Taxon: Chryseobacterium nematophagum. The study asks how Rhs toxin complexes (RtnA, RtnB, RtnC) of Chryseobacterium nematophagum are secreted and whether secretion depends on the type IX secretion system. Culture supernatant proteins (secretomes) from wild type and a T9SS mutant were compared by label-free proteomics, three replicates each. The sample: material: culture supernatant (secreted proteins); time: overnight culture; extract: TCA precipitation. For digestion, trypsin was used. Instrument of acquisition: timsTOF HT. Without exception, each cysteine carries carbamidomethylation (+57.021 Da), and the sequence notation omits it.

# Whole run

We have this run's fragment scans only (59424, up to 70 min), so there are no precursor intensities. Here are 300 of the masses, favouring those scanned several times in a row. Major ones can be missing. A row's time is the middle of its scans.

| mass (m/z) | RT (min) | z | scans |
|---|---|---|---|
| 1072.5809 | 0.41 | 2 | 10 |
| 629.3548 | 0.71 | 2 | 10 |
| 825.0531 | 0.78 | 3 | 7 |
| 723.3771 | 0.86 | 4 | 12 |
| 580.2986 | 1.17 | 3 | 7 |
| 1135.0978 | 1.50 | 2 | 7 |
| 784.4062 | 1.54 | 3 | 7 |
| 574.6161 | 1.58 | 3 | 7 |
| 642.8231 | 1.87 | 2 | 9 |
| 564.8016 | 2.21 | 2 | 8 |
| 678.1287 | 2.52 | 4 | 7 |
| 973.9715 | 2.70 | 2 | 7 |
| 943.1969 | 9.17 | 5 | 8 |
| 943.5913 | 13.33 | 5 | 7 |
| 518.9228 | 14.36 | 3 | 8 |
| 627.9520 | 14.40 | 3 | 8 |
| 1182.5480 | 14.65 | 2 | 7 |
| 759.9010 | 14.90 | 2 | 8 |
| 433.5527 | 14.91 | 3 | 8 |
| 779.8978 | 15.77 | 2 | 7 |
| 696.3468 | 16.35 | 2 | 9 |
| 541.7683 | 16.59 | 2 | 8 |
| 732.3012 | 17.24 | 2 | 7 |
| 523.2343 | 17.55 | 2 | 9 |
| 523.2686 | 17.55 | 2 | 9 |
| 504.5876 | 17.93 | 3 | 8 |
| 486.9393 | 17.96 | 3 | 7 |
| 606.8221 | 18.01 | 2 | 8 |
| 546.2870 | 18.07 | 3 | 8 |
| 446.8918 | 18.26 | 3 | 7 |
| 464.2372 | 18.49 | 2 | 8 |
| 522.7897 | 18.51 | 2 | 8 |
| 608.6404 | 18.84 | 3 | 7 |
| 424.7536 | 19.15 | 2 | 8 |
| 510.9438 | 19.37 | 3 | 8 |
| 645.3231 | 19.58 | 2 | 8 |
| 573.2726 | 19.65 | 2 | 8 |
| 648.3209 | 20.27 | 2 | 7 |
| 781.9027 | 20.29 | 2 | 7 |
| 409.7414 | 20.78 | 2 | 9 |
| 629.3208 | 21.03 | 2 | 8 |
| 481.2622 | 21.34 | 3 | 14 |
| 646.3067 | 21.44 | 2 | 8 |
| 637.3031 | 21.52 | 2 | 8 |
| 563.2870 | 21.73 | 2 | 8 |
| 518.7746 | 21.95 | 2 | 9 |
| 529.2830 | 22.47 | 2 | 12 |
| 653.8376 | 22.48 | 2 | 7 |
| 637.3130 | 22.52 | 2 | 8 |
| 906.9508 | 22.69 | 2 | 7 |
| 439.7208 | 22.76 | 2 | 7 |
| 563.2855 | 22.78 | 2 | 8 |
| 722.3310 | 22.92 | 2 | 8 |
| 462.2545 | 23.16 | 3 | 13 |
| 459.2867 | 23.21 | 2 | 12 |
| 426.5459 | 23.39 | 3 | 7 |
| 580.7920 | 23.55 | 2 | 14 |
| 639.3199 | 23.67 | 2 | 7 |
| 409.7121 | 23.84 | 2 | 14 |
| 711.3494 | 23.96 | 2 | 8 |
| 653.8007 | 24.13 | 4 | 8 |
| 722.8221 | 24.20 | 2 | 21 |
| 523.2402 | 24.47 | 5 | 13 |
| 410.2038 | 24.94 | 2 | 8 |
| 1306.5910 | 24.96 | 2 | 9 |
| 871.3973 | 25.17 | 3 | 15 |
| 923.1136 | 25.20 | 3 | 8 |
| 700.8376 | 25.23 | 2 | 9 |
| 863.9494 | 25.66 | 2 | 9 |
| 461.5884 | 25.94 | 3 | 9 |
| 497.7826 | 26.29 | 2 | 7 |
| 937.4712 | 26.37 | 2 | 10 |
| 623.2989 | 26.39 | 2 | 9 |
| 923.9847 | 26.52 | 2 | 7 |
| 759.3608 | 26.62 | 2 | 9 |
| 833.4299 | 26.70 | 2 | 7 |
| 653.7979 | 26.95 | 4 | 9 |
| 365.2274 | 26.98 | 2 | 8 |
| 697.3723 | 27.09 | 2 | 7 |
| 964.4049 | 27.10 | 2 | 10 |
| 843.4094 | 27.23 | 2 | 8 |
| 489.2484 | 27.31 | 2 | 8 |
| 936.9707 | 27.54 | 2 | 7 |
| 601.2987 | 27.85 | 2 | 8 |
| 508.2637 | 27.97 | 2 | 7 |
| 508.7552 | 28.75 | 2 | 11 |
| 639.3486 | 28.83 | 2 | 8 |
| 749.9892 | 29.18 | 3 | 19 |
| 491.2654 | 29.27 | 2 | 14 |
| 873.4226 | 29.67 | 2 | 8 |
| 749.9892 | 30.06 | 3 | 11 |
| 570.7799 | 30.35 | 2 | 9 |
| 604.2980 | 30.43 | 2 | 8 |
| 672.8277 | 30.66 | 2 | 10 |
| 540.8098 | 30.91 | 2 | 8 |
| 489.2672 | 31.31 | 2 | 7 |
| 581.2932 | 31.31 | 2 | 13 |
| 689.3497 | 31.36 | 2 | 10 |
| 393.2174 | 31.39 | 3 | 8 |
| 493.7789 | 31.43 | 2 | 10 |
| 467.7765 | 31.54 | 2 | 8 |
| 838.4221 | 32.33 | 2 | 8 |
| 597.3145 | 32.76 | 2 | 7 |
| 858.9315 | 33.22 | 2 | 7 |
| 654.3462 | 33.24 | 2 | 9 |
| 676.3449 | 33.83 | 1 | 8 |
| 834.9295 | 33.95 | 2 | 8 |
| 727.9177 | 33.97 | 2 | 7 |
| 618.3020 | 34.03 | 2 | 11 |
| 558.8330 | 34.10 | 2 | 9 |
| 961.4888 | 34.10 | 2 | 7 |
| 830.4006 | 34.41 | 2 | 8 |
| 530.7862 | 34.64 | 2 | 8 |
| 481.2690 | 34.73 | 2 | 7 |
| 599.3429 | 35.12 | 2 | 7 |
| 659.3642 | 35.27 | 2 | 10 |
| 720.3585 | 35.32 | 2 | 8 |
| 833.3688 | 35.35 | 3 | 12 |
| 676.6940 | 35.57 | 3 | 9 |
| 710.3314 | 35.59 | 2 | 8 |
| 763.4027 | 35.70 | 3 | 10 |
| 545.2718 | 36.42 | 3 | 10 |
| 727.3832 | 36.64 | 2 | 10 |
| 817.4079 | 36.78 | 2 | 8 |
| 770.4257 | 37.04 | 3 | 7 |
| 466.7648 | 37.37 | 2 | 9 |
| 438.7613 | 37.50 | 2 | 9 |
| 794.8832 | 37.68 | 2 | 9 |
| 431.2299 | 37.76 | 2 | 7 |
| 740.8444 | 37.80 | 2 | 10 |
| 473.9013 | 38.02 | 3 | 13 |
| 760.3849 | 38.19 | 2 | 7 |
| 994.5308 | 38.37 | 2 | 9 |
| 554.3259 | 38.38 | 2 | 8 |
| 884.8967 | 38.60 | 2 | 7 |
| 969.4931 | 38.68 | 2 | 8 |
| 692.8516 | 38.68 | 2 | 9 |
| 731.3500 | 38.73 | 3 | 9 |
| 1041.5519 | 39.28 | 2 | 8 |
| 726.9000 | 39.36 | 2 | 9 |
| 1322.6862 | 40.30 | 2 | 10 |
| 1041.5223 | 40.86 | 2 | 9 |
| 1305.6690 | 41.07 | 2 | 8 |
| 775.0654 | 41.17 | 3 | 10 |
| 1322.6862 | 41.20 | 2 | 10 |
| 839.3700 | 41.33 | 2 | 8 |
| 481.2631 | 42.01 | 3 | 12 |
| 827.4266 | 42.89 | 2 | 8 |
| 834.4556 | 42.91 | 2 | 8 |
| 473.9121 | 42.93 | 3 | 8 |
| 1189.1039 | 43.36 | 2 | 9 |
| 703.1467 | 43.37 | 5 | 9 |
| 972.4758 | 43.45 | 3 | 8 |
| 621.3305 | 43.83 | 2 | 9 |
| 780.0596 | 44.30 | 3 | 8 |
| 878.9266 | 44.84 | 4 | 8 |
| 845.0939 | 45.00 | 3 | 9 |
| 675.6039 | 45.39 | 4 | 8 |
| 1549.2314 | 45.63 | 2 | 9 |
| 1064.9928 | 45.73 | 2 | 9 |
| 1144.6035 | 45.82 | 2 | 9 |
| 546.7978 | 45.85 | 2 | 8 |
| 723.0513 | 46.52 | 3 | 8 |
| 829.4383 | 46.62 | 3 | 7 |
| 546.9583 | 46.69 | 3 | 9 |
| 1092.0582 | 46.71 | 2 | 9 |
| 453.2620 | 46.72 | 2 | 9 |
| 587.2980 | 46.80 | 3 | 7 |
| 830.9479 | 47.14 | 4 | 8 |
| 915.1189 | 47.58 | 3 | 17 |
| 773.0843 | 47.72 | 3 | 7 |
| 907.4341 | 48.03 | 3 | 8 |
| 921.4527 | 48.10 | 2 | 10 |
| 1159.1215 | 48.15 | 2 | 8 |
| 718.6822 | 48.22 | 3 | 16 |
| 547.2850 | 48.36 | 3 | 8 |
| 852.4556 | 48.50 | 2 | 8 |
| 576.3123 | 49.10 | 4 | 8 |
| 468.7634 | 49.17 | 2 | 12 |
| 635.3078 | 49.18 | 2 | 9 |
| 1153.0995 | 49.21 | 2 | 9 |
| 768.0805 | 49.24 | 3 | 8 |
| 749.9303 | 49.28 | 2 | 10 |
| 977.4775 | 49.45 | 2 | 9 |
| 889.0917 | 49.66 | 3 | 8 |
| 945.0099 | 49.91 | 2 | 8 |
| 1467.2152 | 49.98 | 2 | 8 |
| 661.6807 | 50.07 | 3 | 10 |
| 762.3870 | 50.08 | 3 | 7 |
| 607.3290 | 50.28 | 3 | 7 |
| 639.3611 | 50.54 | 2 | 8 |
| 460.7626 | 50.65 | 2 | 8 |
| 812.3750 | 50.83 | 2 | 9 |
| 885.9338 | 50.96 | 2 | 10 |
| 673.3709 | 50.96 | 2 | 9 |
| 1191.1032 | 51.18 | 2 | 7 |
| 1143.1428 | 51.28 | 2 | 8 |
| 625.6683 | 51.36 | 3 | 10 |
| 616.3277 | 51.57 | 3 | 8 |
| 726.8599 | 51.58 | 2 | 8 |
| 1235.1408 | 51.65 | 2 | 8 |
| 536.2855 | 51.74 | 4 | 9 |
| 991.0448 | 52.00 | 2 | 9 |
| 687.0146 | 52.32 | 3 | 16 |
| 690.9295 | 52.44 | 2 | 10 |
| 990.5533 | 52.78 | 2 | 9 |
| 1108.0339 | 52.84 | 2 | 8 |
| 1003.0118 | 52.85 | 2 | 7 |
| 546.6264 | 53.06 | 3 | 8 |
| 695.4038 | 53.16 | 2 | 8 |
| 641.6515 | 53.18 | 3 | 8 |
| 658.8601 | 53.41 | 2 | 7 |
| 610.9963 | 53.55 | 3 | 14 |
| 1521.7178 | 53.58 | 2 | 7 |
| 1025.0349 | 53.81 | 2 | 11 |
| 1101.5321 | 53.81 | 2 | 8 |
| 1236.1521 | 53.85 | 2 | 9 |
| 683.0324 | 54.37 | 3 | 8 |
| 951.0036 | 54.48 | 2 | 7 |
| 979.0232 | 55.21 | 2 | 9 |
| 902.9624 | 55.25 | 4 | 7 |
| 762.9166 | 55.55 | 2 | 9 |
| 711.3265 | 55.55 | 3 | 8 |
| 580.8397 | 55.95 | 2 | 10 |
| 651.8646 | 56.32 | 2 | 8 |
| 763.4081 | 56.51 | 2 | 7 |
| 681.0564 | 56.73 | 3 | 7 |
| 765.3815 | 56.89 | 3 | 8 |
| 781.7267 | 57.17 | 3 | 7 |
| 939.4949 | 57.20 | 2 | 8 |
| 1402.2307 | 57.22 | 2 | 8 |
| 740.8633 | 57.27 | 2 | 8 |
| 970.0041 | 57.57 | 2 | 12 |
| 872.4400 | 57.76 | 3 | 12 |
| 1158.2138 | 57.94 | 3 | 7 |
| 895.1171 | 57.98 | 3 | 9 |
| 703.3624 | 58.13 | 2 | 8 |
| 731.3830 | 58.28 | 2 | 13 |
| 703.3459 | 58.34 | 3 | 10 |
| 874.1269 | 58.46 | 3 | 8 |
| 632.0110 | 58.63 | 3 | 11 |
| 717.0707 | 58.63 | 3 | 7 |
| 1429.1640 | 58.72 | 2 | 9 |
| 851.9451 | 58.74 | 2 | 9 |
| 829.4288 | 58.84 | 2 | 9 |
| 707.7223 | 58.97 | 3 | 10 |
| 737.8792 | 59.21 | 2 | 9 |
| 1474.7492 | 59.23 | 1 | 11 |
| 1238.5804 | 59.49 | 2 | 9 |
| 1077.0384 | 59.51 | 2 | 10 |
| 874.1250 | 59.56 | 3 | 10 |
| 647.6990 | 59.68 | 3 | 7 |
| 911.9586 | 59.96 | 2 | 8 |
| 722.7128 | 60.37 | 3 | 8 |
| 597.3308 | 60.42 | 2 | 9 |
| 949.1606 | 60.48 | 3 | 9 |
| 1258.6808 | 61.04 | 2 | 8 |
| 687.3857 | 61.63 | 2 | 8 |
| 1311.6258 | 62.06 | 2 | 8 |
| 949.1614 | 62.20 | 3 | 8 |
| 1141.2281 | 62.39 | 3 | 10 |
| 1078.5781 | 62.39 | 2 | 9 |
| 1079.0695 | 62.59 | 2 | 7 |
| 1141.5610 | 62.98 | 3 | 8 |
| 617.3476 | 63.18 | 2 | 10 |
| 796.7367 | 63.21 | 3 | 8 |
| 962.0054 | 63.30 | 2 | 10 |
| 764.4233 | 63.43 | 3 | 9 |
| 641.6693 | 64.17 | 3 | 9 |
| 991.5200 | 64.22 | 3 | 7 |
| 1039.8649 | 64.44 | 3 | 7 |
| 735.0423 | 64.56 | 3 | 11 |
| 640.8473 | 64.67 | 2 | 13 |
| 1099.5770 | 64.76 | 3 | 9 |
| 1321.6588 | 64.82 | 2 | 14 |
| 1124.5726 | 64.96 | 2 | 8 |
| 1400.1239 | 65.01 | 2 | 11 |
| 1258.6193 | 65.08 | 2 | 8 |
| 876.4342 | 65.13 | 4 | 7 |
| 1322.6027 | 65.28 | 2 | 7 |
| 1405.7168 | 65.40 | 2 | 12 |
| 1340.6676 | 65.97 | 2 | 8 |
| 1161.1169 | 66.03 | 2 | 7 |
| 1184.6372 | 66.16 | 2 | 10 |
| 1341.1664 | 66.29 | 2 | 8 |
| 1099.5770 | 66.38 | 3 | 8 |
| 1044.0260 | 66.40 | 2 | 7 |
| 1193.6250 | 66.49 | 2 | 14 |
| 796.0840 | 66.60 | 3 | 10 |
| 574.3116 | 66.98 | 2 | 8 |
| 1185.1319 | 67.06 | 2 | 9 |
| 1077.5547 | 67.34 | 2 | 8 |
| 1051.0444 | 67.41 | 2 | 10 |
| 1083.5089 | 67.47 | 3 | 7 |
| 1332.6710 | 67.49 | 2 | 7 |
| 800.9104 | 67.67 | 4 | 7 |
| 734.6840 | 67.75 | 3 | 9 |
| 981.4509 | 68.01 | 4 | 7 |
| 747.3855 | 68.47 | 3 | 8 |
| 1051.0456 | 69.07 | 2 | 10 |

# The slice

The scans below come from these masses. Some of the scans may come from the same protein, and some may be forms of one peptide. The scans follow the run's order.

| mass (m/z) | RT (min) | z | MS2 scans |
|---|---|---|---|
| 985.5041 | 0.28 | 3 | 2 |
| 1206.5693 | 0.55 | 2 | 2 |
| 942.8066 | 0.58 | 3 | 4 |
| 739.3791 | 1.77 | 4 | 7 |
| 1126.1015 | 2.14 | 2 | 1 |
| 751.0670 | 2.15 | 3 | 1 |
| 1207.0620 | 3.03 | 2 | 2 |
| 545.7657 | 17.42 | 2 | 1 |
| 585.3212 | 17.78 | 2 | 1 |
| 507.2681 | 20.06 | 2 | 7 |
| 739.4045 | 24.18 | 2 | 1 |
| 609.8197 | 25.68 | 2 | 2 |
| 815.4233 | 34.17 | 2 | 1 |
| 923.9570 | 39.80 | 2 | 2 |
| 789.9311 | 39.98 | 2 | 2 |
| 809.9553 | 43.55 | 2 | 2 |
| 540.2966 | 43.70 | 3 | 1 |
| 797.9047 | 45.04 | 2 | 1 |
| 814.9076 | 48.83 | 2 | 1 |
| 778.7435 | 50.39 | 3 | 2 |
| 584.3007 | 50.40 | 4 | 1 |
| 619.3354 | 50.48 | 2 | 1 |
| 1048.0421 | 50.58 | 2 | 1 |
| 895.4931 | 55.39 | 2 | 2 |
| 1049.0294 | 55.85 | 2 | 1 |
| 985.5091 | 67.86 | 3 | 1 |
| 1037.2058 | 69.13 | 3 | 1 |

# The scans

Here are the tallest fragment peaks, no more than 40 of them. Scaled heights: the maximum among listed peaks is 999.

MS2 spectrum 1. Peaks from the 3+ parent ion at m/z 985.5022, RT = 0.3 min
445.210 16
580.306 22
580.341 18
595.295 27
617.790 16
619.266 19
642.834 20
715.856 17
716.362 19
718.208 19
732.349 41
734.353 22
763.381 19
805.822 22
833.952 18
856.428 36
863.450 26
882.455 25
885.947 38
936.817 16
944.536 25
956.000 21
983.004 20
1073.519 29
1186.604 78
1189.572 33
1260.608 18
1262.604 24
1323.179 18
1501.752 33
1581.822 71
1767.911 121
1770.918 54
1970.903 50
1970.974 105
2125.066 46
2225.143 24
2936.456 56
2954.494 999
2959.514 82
Match: FYGGHGIVGGQIPLGAGIAFADQYFDRK (prob. 90%)
Labelled peaks:
595.295,y9^2+
619.266,b6
715.856,y12^2+
716.362,y12^2+ M+1
732.349,b7
856.428,y6
1073.519,b11
1186.604,b12
1189.572,y9
1260.608,y10
1501.752,y13
1581.822,b17
2954.494,precursor

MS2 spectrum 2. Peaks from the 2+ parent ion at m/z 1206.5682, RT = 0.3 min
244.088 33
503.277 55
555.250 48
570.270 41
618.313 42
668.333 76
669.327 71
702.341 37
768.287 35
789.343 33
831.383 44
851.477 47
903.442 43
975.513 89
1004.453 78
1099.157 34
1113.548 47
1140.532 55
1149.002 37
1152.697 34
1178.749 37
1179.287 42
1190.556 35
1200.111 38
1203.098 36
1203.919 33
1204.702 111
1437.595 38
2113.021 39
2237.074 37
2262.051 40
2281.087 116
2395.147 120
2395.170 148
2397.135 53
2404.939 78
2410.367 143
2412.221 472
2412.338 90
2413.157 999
Match: IYEYVYAQEDYPFIDKLEN (prob. 90%)
Labelled peaks:
244.088,y2-H2O
503.277,y4
618.313,y5
668.333,b5
831.383,b6
975.513,y8
1140.532,b18^2+
1437.595,b11
2262.051,b18-H2O

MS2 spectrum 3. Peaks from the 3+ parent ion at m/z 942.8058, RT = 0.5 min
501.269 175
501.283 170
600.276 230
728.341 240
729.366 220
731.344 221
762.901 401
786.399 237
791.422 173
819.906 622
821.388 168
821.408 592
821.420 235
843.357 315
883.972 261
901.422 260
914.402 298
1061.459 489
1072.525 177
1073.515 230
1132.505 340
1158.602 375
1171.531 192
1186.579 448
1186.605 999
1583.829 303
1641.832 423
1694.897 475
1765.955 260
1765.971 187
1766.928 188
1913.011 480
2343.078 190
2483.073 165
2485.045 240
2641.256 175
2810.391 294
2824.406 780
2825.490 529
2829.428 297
Against scan 1, this peptide measures about 128.09 Da lighter. Recurring here: scan 1's b11 and b12. Moved by the same mass: that scan's y6 to 728.341 (y5 here), y9 to 1061.459 (y8 here), y10 to 1132.505 (y9 here).
Match: FYGGHGIVGGQIPLGAGIAFADQYFDR (prob. 90%)
Labelled peaks:
600.276,y4
728.341,y5
762.901,b16^2+
791.422,b17^2+
843.357,y6
914.402,y7
1061.459,y8
1073.515,b11
1132.505,y9
1158.602,a12
1186.605,b12
1694.897,b18
1765.955,b19
1913.011,b20

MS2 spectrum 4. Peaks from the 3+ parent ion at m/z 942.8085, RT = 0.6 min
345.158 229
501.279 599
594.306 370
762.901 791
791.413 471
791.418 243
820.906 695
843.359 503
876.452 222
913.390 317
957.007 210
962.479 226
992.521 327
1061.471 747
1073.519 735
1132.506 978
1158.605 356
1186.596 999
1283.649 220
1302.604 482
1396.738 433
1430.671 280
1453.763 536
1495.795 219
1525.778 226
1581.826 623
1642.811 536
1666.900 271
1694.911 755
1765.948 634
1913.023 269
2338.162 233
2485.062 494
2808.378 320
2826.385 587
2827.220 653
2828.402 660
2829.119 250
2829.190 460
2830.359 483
The same precursor as scan 3 and at about the same time. Shared peaks include that scan's b16^2+, b17^2+, b18, b19, b20, y6, y8 and y9.
Match: FYGGHGIVGGQIPLGAGIAFADQYFDR (prob. 90%)
Labelled peaks:
762.901,b16^2+
791.413,b17^2+
820.906,y15^2+
843.359,y6
957.007,b20^2+
992.521,b21^2+
1061.471,y8
1073.519,b11
1132.506,y9
1158.605,a12
1186.596,b12
1283.649,b13
1302.604,y11
1396.738,b14
1430.671,y13
1453.763,b15
1581.826,b17
1666.900,a18
1694.911,b18
1765.948,b19
1913.023,b20
2826.385,precursor

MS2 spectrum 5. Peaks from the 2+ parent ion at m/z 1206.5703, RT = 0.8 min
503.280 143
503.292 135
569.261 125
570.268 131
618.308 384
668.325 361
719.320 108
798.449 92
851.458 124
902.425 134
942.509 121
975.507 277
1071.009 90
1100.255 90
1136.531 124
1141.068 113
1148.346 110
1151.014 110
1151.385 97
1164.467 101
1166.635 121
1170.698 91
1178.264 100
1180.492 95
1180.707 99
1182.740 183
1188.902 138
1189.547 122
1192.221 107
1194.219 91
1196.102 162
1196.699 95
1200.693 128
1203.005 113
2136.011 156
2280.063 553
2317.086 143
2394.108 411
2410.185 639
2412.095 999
Same precursor as scan 2 and at about the same time. The peaks in common include scan 2's b5, y4, y5 and y8.
Match: IYEYVYAQEDYPFIDKLEN (prob. 90%)
Labelled peaks:
503.280,y4
569.261,b4
618.308,y5
668.325,b5
902.425,b7
975.507,y8
2280.063,b18

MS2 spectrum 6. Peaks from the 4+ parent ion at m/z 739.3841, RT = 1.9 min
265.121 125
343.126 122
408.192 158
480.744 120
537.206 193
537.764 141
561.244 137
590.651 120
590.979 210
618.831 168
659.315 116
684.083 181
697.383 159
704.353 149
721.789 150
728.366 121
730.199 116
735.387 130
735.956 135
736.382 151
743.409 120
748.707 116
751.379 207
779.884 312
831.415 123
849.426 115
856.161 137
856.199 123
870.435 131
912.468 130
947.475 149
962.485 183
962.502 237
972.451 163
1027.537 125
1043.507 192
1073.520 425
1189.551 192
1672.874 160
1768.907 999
Match: FYGGHGIVGGQIPLGAGIAFADQYFDRK (prob. 90%)
Labelled peaks:
728.366,y5
751.379,y13^2+
779.884,y14^2+
831.415,b8
870.435,b9-H2O
1073.520,b11
1189.551,y9
1768.907,y16

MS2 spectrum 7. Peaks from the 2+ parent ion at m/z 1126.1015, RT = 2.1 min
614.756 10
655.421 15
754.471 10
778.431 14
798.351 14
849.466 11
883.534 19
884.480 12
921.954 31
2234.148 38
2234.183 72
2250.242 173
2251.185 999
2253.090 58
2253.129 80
Match: LPVVFVVENNQYAMGTSVKR (prob. 90%)
Labelled peaks:
655.421,b6
778.431,y7
849.466,y8
883.534,b8

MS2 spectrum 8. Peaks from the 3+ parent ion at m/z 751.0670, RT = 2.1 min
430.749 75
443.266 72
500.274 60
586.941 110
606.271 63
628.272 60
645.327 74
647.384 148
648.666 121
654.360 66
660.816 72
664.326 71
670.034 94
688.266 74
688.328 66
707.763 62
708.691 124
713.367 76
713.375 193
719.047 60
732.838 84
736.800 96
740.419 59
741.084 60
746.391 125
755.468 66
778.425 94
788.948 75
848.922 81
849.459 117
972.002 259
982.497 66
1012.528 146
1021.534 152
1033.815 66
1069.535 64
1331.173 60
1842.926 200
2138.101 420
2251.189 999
Match: LPVVFVVENNQYAMGTSVKR (prob. 90%)
Labelled peaks:
443.266,internal PVVF
647.384,y6
713.375,y19^3+
778.425,y7
849.459,y8
1012.528,y9
1842.926,y16
2138.101,y19
2251.189,precursor

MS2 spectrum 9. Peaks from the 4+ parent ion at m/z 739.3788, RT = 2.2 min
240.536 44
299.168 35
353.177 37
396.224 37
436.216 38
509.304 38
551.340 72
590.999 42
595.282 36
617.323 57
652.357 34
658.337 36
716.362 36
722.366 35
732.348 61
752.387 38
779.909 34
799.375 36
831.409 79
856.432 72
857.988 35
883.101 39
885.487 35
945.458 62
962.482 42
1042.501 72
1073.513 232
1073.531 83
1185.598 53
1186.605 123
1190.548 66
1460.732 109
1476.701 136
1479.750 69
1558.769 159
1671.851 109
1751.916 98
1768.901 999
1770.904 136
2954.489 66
Same neutral mass as scan 1, at another charge, but 2 min later. Shared peaks include scan 1's b7, b11, b12, y6 and y9^2+.
Match: FYGGHGIVGGQIPLGAGIAFADQYFDRK (prob. 90%)
Labelled peaks:
396.224,internal GQIP
595.282,y9^2+
732.348,b7
831.409,b8
856.432,y6
945.458,b10
1042.501,y8
1073.513,b11
1186.605,b12
1558.769,y14
1671.851,y15
1768.901,y16
2954.489,precursor

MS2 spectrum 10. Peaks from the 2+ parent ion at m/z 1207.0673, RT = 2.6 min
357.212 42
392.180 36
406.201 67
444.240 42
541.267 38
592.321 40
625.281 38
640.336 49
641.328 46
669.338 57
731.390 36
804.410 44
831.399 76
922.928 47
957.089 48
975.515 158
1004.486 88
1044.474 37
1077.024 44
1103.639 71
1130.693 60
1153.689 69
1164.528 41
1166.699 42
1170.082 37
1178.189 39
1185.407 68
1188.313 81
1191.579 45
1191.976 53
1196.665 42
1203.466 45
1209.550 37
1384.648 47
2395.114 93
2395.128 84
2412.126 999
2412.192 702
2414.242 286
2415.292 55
Match: IYEYVYAQEDYPFIDKLEN isolated at M+1 (prob. 30%); IYEYVYAQ(+0.98)EDYPFIDKLEN (prob. 25%)
Labelled peaks (first sequence):
406.201,b3
731.390,y6
831.399,b6
975.515,y8
2412.126,precursor

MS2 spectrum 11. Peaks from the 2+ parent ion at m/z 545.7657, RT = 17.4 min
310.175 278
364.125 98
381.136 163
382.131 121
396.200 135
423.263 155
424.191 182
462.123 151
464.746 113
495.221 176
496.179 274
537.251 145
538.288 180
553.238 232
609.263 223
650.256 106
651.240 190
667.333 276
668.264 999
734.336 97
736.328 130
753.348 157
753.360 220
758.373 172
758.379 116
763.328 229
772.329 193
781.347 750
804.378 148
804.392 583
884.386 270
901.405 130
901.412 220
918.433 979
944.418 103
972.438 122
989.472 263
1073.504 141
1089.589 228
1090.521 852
Match: TANHEDIYK (prob. 99%)
Labelled peaks:
310.175,y2
396.200,a4
423.263,y3
424.191,b4
495.221,internal HEDI
496.179,internal NHED
537.251,precursor-NH3^2+
538.288,y4
553.238,b5
650.256,b6-H2O
651.240,b6-NH3
667.333,y5
668.264,b6
763.328,b7-H2O
781.347,b7
804.392,y6
901.405,y7-NH3
918.433,y7
944.418,b8
972.438,y8-NH3
989.472,y8
1090.521,precursor

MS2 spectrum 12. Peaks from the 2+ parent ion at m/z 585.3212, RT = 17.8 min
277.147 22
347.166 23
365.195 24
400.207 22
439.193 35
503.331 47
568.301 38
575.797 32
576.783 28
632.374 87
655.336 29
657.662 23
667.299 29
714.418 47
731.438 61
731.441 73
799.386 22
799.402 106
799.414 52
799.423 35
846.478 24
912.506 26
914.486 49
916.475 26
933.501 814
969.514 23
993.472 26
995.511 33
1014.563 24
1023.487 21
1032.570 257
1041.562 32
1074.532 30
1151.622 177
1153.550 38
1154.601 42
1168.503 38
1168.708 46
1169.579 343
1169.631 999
Match: HVSDVELSKR (prob. 99%)
Labelled peaks:
439.193,b4
503.331,y4
632.374,y5
667.299,b6
714.418,y6-NH3
731.441,y6
846.478,y7
916.475,y8-NH3
933.501,y8
995.511,b9
1014.563,y9-H2O
1032.570,y9
1169.631,precursor

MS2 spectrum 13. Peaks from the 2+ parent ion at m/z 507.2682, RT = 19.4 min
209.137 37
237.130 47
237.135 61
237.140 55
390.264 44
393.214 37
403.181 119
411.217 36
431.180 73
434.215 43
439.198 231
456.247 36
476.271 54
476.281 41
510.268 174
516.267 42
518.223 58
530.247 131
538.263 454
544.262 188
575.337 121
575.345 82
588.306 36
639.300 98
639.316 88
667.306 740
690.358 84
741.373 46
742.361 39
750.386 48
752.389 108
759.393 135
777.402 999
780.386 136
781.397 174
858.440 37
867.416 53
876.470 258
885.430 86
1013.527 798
Compared with scan 12, the neutral mass is about 156.11 Da lighter. The peaks in common include that scan's b4 and b6. Moved by the same mass: that scan's y5 to 476.271 (y4 here), y6 to 575.337 (y5 here), y7 to 690.358 (y6 here), y8 to 777.402 (y7 here), y9 to 876.470 (y8 here).
Match: HVSDVELSK (prob. 99%)
Labelled peaks:
209.137,a2
237.135,b2
431.180,internal SDVE
434.215,b8^2+
439.198,b4
476.271,y4
510.268,a5
538.263,b5
575.337,y5
667.306,b6
690.358,y6
759.393,y7-H2O
777.402,y7
780.386,b7
867.416,b8
876.470,y8
1013.527,precursor

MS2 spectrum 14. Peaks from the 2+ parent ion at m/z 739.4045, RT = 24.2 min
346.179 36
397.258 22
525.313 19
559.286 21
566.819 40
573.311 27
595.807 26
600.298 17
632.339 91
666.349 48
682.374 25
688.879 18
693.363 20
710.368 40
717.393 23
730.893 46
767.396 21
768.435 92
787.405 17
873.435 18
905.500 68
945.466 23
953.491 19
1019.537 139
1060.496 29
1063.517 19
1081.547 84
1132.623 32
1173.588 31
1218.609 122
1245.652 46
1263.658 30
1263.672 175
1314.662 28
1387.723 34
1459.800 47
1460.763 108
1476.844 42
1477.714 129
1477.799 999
Match: TIMLNHGSVQHLK (prob. 99%)
Labelled peaks:
346.179,b3
397.258,y3
525.313,y4
566.819,y10^2+
573.311,b5
632.339,y11^2+
666.349,b12^2+
682.374,a6
688.879,y12^2+
710.368,b6
730.893,precursor-NH3^2+
767.396,b7
768.435,y7
905.500,y8
953.491,b9
1019.537,y9
1063.517,b10-H2O
1081.547,b10
1132.623,y10
1218.609,b11
1245.652,y11-H2O
1263.658,y11
1314.662,b12-NH3
1477.799,precursor

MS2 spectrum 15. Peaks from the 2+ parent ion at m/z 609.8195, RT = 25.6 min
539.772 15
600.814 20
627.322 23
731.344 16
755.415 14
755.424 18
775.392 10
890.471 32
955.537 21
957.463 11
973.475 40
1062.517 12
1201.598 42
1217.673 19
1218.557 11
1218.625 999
Match: RGDGPTFIEAR (prob. 90%)
Labelled peaks:
600.814,precursor-H2O^2+
731.344,b7
890.471,y8
973.475,b9
1062.517,y10
1218.625,precursor

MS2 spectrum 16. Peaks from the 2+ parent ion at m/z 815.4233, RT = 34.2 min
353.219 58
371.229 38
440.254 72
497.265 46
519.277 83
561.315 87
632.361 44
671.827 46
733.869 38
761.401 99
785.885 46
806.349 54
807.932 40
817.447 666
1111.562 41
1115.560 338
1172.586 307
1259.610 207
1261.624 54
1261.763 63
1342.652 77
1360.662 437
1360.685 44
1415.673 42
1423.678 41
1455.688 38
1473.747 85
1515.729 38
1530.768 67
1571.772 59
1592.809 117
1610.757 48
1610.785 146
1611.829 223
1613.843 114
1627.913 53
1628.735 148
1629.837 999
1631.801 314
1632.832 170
Match: VGITSGPEQEIAETAK (prob. 99%)
Labelled peaks:
353.219,b4-H2O
371.229,b4
440.254,b5-H2O
519.277,y5
632.361,y6
671.827,y13-H2O^2+
761.401,y7
1111.562,b11
1115.560,y10
1172.586,y11
1259.610,y12
1342.652,y13-H2O
1360.662,y13
1473.747,y14
1530.768,y15
1629.837,precursor

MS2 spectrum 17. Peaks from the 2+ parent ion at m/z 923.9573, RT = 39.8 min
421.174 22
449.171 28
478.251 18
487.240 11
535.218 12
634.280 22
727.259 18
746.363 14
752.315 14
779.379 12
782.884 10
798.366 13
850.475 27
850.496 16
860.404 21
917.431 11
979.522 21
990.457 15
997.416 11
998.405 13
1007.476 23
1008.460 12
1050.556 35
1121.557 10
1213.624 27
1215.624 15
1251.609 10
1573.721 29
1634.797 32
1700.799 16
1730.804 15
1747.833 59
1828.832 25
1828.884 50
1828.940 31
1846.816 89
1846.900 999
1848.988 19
Match: VNGAYEYAESFRDVVK (prob. 90%)
Labelled peaks:
634.280,b6
850.475,y7
979.522,y8
997.416,b9
1050.556,y9
1213.624,y10
1700.799,b15
1730.804,y15-NH3
1747.833,y15
1846.900,precursor

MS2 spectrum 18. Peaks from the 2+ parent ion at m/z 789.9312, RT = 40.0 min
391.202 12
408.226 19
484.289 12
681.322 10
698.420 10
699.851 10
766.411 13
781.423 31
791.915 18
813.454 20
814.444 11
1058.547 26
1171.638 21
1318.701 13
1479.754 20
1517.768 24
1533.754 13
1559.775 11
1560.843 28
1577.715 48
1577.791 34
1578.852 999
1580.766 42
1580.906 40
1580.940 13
Match: VRIDTLDSTGIFNK (prob. 90%)
Labelled peaks:
391.202,y3-NH3
408.226,y3
484.289,b4
698.420,b6
766.411,y7
781.423,precursor-NH3^2+
813.454,b7
1058.547,b10
1171.638,b11
1318.701,b12
1578.852,precursor

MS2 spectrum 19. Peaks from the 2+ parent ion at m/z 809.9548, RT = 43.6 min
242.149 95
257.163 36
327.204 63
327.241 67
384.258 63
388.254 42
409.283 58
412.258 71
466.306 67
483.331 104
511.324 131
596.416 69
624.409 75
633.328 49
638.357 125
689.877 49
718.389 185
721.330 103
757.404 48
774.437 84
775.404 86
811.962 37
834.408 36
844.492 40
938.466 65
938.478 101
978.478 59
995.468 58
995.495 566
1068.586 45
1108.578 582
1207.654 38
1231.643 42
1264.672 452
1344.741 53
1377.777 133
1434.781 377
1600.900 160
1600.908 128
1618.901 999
Match: ALGLGVLGYHSYLQK (prob. 99%)
Labelled peaks:
242.149,b3
257.163,y2-H2O
327.204,internal GLGV
384.258,a5
388.254,y3
412.258,b5
483.331,a6
511.324,b6
596.416,a7
624.409,b7
638.357,y5
757.404,y6-H2O
774.437,y14^2+
775.404,y6
844.492,b9
938.478,y7
978.478,y8-NH3
995.495,y8
1068.586,b11
1108.578,y9
1207.654,y10
1231.643,b12
1264.672,y11
1344.741,b13
1377.777,y12
1434.781,y13
1618.901,precursor

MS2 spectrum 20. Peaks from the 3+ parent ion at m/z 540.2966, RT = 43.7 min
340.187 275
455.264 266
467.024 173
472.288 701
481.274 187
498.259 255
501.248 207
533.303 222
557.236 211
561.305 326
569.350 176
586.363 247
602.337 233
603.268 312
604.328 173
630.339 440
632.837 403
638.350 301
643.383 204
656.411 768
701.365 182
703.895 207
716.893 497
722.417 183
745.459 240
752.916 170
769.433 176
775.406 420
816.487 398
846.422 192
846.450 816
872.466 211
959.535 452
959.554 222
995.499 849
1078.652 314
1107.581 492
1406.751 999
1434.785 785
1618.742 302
The same neutral mass as scan 19, at another charge and at about the same time. The peaks in common include scan 19's y5, y6, y8 and y13.
Match: ALGLGVLGYHSYLQK (prob. 90%)
Labelled peaks:
498.259,y8^2+
501.248,internal HSYL
604.328,y10^2+
632.837,y11^2+
638.350,y5
775.406,y6
995.499,y8
1434.785,y13

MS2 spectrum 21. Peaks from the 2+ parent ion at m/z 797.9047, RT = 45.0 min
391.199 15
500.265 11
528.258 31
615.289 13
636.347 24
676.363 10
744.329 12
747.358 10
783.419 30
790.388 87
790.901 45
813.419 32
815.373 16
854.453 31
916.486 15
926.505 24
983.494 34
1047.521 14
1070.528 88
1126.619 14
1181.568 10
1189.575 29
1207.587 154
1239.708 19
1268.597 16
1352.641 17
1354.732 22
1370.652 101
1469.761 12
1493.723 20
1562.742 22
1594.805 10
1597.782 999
Match: LFDTAMDVVSQGGVR (prob. 60%)
Labelled peaks:
916.486,y9
1047.521,y10
1189.575,b11-H2O
1207.587,b11

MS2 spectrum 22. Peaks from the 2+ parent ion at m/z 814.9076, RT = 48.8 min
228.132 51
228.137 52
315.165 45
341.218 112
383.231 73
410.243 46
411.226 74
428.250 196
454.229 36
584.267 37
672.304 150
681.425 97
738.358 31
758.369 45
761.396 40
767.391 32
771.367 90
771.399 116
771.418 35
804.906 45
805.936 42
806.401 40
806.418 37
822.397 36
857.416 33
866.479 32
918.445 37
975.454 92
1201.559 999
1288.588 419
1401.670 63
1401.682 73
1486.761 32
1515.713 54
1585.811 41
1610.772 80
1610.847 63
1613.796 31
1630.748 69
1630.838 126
Match: INISPEGFVSMYGSK (prob. 99%)
Labelled peaks:
228.137,b2
315.165,internal NIS
341.218,b3
410.243,b4-H2O
411.226,b4-NH3
428.250,b4
454.229,y4
672.304,y6
758.369,y14^2+
771.367,y7
806.401,precursor-NH3^2+
918.445,y8
975.454,y9
1201.559,y11
1288.588,y12
1401.670,y13
1515.713,y14

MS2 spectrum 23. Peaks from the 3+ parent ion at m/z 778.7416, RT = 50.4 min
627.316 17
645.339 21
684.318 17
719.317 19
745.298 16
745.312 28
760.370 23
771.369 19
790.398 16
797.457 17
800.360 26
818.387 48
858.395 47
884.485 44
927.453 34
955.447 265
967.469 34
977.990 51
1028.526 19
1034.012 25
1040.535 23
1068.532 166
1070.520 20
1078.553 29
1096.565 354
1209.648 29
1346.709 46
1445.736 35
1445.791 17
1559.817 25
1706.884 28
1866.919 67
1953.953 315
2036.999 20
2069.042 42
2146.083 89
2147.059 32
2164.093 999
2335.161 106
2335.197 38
Match: GLPISCFNVHIPDSIEGITHK (prob. 99%)
Labelled peaks:
719.317,internal PISCFN
760.370,b14-H2O^2+
797.457,y7
884.485,y8
1034.012,y18^2+
1078.553,y10-H2O
1096.565,y10
1209.648,y11
1346.709,y12
1559.817,y14
1706.884,y15
1866.919,y16
1953.953,y17
2146.083,y19-H2O
2147.059,y19-NH3
2164.093,y19

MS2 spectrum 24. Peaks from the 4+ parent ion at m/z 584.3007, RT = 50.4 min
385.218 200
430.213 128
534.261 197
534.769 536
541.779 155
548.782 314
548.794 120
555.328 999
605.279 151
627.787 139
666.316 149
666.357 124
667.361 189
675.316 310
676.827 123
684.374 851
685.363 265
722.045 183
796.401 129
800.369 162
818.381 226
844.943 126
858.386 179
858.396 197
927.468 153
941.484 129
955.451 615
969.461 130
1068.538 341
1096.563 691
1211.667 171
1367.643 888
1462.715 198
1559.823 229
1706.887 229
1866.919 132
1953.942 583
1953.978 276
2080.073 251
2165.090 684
The same neutral mass as scan 23, at another charge and at about the same time. Shared peaks include scan 23's y10, y14, y15, y16 and y17.
Match: GLPISCFNVHIPDSIEGITHK (prob. 90%)
Labelled peaks:
385.218,y3
541.779,y19^4+
548.782,y10^2+
555.328,y5
605.279,internal PISCF
666.357,y6-H2O
684.374,y6
722.045,y19^3+
844.943,y15-H2O^2+
1096.563,y10
1559.823,y14
1706.887,y15
1866.919,y16
1953.942,y17

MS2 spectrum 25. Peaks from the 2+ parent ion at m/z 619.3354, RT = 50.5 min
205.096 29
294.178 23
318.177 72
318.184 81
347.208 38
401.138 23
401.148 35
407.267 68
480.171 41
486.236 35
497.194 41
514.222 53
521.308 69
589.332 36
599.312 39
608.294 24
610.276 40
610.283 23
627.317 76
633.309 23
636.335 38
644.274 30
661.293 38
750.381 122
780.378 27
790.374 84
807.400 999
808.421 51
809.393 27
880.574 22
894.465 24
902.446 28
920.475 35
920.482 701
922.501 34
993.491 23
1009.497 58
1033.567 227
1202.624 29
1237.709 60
Match: GFLLGNDNIFK (prob. 99%)
Labelled peaks:
205.096,b2
294.178,y2
318.184,b3
401.138,internal GNDN
407.267,y3
521.308,y4
636.335,y5
750.381,y6
790.374,y7-NH3
807.400,y7
920.482,y8
1033.567,y9

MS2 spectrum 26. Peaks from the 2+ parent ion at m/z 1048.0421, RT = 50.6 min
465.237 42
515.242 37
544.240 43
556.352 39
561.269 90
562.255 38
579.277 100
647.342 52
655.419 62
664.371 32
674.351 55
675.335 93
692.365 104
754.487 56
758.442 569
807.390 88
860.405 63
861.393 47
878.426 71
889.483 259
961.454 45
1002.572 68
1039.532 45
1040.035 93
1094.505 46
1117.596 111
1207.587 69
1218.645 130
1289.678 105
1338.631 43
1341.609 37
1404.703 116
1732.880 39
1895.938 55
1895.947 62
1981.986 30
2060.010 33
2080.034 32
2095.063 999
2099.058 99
Match: LPVVFVVENNQYAMGTSVK (prob. 60%)
Labelled peaks:
556.352,b5
655.419,b6
754.487,b7
1039.532,precursor-NH3^2+
1040.035,precursor-NH3^2+ M+1
1341.609,y12
Another precursor seems to contribute: LSYTNLDATDIMPNSSLIK, 2+, precursor 1048.53. Ions: b4 465.237, b5 579.277, b6 692.365, y7 758.442, b7 807.390, b8 878.426, y8 889.483, y9 1002.572, b10 1094.505, y10 1117.596, b11 1207.587, y11 1218.645, y12 1289.678, b12 1338.631, y13 1404.703, y16 1732.880, y17 1895.947

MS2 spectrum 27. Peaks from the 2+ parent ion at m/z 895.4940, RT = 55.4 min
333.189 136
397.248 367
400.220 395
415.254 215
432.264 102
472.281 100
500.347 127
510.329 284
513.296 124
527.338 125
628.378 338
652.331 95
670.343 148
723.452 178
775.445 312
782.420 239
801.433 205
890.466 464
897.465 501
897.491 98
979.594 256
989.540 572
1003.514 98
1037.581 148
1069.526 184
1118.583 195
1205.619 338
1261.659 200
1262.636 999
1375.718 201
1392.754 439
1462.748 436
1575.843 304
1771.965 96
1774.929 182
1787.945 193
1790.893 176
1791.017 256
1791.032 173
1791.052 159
Match: TLLSIGSEVDFPVVASR (prob. 99%)
Labelled peaks:
333.189,y3
397.248,b4-H2O
415.254,b4
510.329,b5-H2O
628.378,y6
775.445,y7
801.433,b8
890.466,y8
989.540,y9
1118.583,y10
1205.619,y11
1262.636,y12
1375.718,y13
1462.748,y14
1575.843,y15

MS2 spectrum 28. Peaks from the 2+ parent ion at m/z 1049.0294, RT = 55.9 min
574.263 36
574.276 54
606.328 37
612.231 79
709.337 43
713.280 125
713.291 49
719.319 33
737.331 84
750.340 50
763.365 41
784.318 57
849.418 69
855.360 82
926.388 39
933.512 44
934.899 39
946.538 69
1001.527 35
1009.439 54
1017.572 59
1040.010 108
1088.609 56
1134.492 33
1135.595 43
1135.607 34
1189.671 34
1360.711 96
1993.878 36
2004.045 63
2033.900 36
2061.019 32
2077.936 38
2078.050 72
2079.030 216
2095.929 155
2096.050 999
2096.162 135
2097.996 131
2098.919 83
Match: GANSMLYGNTAAGGIINMITK (prob. 90%)
Labelled peaks:
574.263,b6
606.328,y5
709.337,a7
719.319,b7-H2O
737.331,b7
946.538,y9
1009.439,b10
1017.572,y10
1040.010,precursor-H2O^2+
1088.609,y11
1134.492,b12-NH3
1189.671,y12
1360.711,y14

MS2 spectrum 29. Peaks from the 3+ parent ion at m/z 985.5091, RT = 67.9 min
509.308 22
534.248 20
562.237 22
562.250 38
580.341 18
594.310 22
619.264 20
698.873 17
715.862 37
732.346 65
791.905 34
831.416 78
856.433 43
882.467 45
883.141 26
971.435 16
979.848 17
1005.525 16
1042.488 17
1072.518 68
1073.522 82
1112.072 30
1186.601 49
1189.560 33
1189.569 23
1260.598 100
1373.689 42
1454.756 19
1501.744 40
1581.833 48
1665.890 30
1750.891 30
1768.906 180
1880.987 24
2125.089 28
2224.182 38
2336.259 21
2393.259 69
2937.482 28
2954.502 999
Same neutral mass as scan 6, at another charge, but 66 min later. The peaks in common include that scan's b8, b11, y9 and y16.
Match: FYGGHGIVGGQIPLGAGIAFADQYFDRK (prob. 99%)
Labelled peaks:
509.308,internal PLGAGI
534.248,a5
562.237,b5
619.264,b6
698.873,b14^2+
715.862,y12^2+
732.346,b7
831.416,b8
856.433,y6
1005.525,y18^2+
1042.488,y8
1073.522,b11
1112.072,y21^2+
1186.601,b12
1189.560,y9
1260.598,y10
1373.689,y11
1501.744,y13
1581.833,b17
1750.891,y16-H2O
1768.906,y16
2336.259,y22
2393.259,y23
2954.502,precursor

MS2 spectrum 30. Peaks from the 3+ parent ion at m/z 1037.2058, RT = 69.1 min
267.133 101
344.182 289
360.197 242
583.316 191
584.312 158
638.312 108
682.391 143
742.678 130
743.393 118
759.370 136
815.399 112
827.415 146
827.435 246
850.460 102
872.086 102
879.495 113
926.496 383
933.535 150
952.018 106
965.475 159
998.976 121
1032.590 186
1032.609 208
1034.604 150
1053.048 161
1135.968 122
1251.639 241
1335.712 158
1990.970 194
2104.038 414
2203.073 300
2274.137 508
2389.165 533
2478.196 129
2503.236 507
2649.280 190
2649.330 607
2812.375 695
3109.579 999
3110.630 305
Match: LAIYFLDAVLSEFIDKTEGNYYLQGAR (prob. 90%)
Labelled peaks:
1251.639,y22^2+
1335.712,b12
1990.970,y17
2104.038,y18
2203.073,y19
2274.137,y20
2389.165,y21
2649.330,y23
2812.375,y24
3109.579,precursor

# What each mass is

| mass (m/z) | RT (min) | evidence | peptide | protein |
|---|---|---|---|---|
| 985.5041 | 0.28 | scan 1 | FYGGHGIVGGQIPLGAGIAFADQYFDRK | pdhA |
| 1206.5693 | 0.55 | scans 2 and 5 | IYEYVYAQEDYPFIDKLEN | pdhA |
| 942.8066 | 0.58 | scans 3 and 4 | FYGGHGIVGGQIPLGAGIAFADQYFDR | pdhA |
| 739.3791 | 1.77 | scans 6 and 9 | FYGGHGIVGGQIPLGAGIAFADQYFDRK | pdhA |
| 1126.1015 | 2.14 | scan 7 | LPVVFVVENNQYAMGTSVKR | pdhA |
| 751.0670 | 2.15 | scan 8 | LPVVFVVENNQYAMGTSVKR | pdhA |
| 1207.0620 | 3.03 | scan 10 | IYEYVYAQEDYPFIDKLEN isolated at M+1 (only a guess) | pdhA, if the peptide is right |
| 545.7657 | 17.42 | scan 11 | TANHEDIYK | pdhA |
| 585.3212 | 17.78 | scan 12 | HVSDVELSKR | Hydrolase Nlp/P60 (A0A3M7L7Y4) |
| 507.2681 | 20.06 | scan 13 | HVSDVELSK | Hydrolase Nlp/P60 (A0A3M7L7Y4) |
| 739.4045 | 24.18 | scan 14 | TIMLNHGSVQHLK | Ribonucleoside-diphosphate reductase subunit alpha (A0A3M7THH3) |
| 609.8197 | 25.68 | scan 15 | RGDGPTFIEAR | pdhA |
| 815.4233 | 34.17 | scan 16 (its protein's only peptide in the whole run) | VGITSGPEQEIAETAK | Lipoprotein (A0A3M7LDQ5) (rests on one peptide) |
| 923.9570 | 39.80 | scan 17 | VNGAYEYAESFRDVVK | TonB-dependent siderophore receptor (A0A3M7L5T0) |
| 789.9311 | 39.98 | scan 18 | VRIDTLDSTGIFNK | Hydrolase Nlp/P60 (A0A3M7L7Y4) |
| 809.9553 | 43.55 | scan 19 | ALGLGVLGYHSYLQK | Ribonucleoside-diphosphate reductase subunit alpha (A0A3M7THH3) |
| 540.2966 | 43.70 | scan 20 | ALGLGVLGYHSYLQK | Ribonucleoside-diphosphate reductase subunit alpha (A0A3M7THH3) |
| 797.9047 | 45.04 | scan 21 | LFDTAMDVVSQGGVR (uncertain) | Ribonucleoside-diphosphate reductase subunit alpha (A0A3M7THH3), if the peptide is right |
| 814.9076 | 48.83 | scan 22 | INISPEGFVSMYGSK | T9SS C-terminal target domain-containing protein (A0A3M7L7E8) |
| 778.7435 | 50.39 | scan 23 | GLPISCFNVHIPDSIEGITHK | Ribonucleoside-diphosphate reductase subunit alpha (A0A3M7THH3) |
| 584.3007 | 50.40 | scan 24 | GLPISCFNVHIPDSIEGITHK | Ribonucleoside-diphosphate reductase subunit alpha (A0A3M7THH3) |
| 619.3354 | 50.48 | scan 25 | GFLLGNDNIFK | TonB-dependent siderophore receptor (A0A3M7L5T0) |
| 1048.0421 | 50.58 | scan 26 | LPVVFVVENNQYAMGTSVK (uncertain) | pdhA, if the peptide is right |
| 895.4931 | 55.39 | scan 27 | TLLSIGSEVDFPVVASR | Hydrolase Nlp/P60 (A0A3M7L7Y4) |
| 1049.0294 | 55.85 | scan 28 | GANSMLYGNTAAGGIINMITK | TonB-dependent siderophore receptor (A0A3M7L5T0) |
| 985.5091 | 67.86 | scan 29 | FYGGHGIVGGQIPLGAGIAFADQYFDRK | pdhA |
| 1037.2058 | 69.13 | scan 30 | LAIYFLDAVLSEFIDKTEGNYYLQGAR | Ribonucleoside-diphosphate reductase subunit alpha (A0A3M7THH3) |

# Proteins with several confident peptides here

- Scans 1, 2, 3, 4, 5, 6, 7, 8, 9, 11, 15 and 29: 6 peptides of Pyruvate dehydrogenase E1 component subunit alpha (pdhA, A0A3M7LD74). These scans cover residues 111-138, 167-195, 228-238 and 315-333 of its 333 residues. Scans 10 and 26 may belong here too.
- Scans 12, 13, 18 and 27: 4 peptides of Hydrolase Nlp/P60 (D1632_17655, A0A3M7L7Y4). These scans cover residues 63-72, 91-107 and 209-222 of its 239 residues.
- Scans 14, 19, 20, 23, 24 and 30: 4 peptides of Ribonucleoside-diphosphate reductase subunit alpha (D1631_06770, A0A3M7THH3). These scans cover residues 78-98, 289-315, 323-337 and 450-462 of its 552 residues. Scan 21 may belong here too.
- Scans 17, 25 and 28: 3 peptides of TonB-dependent siderophore receptor (D1632_16715, A0A3M7L5T0). These scans cover residues 109-119, 143-163 and 201-216 of its 753 residues.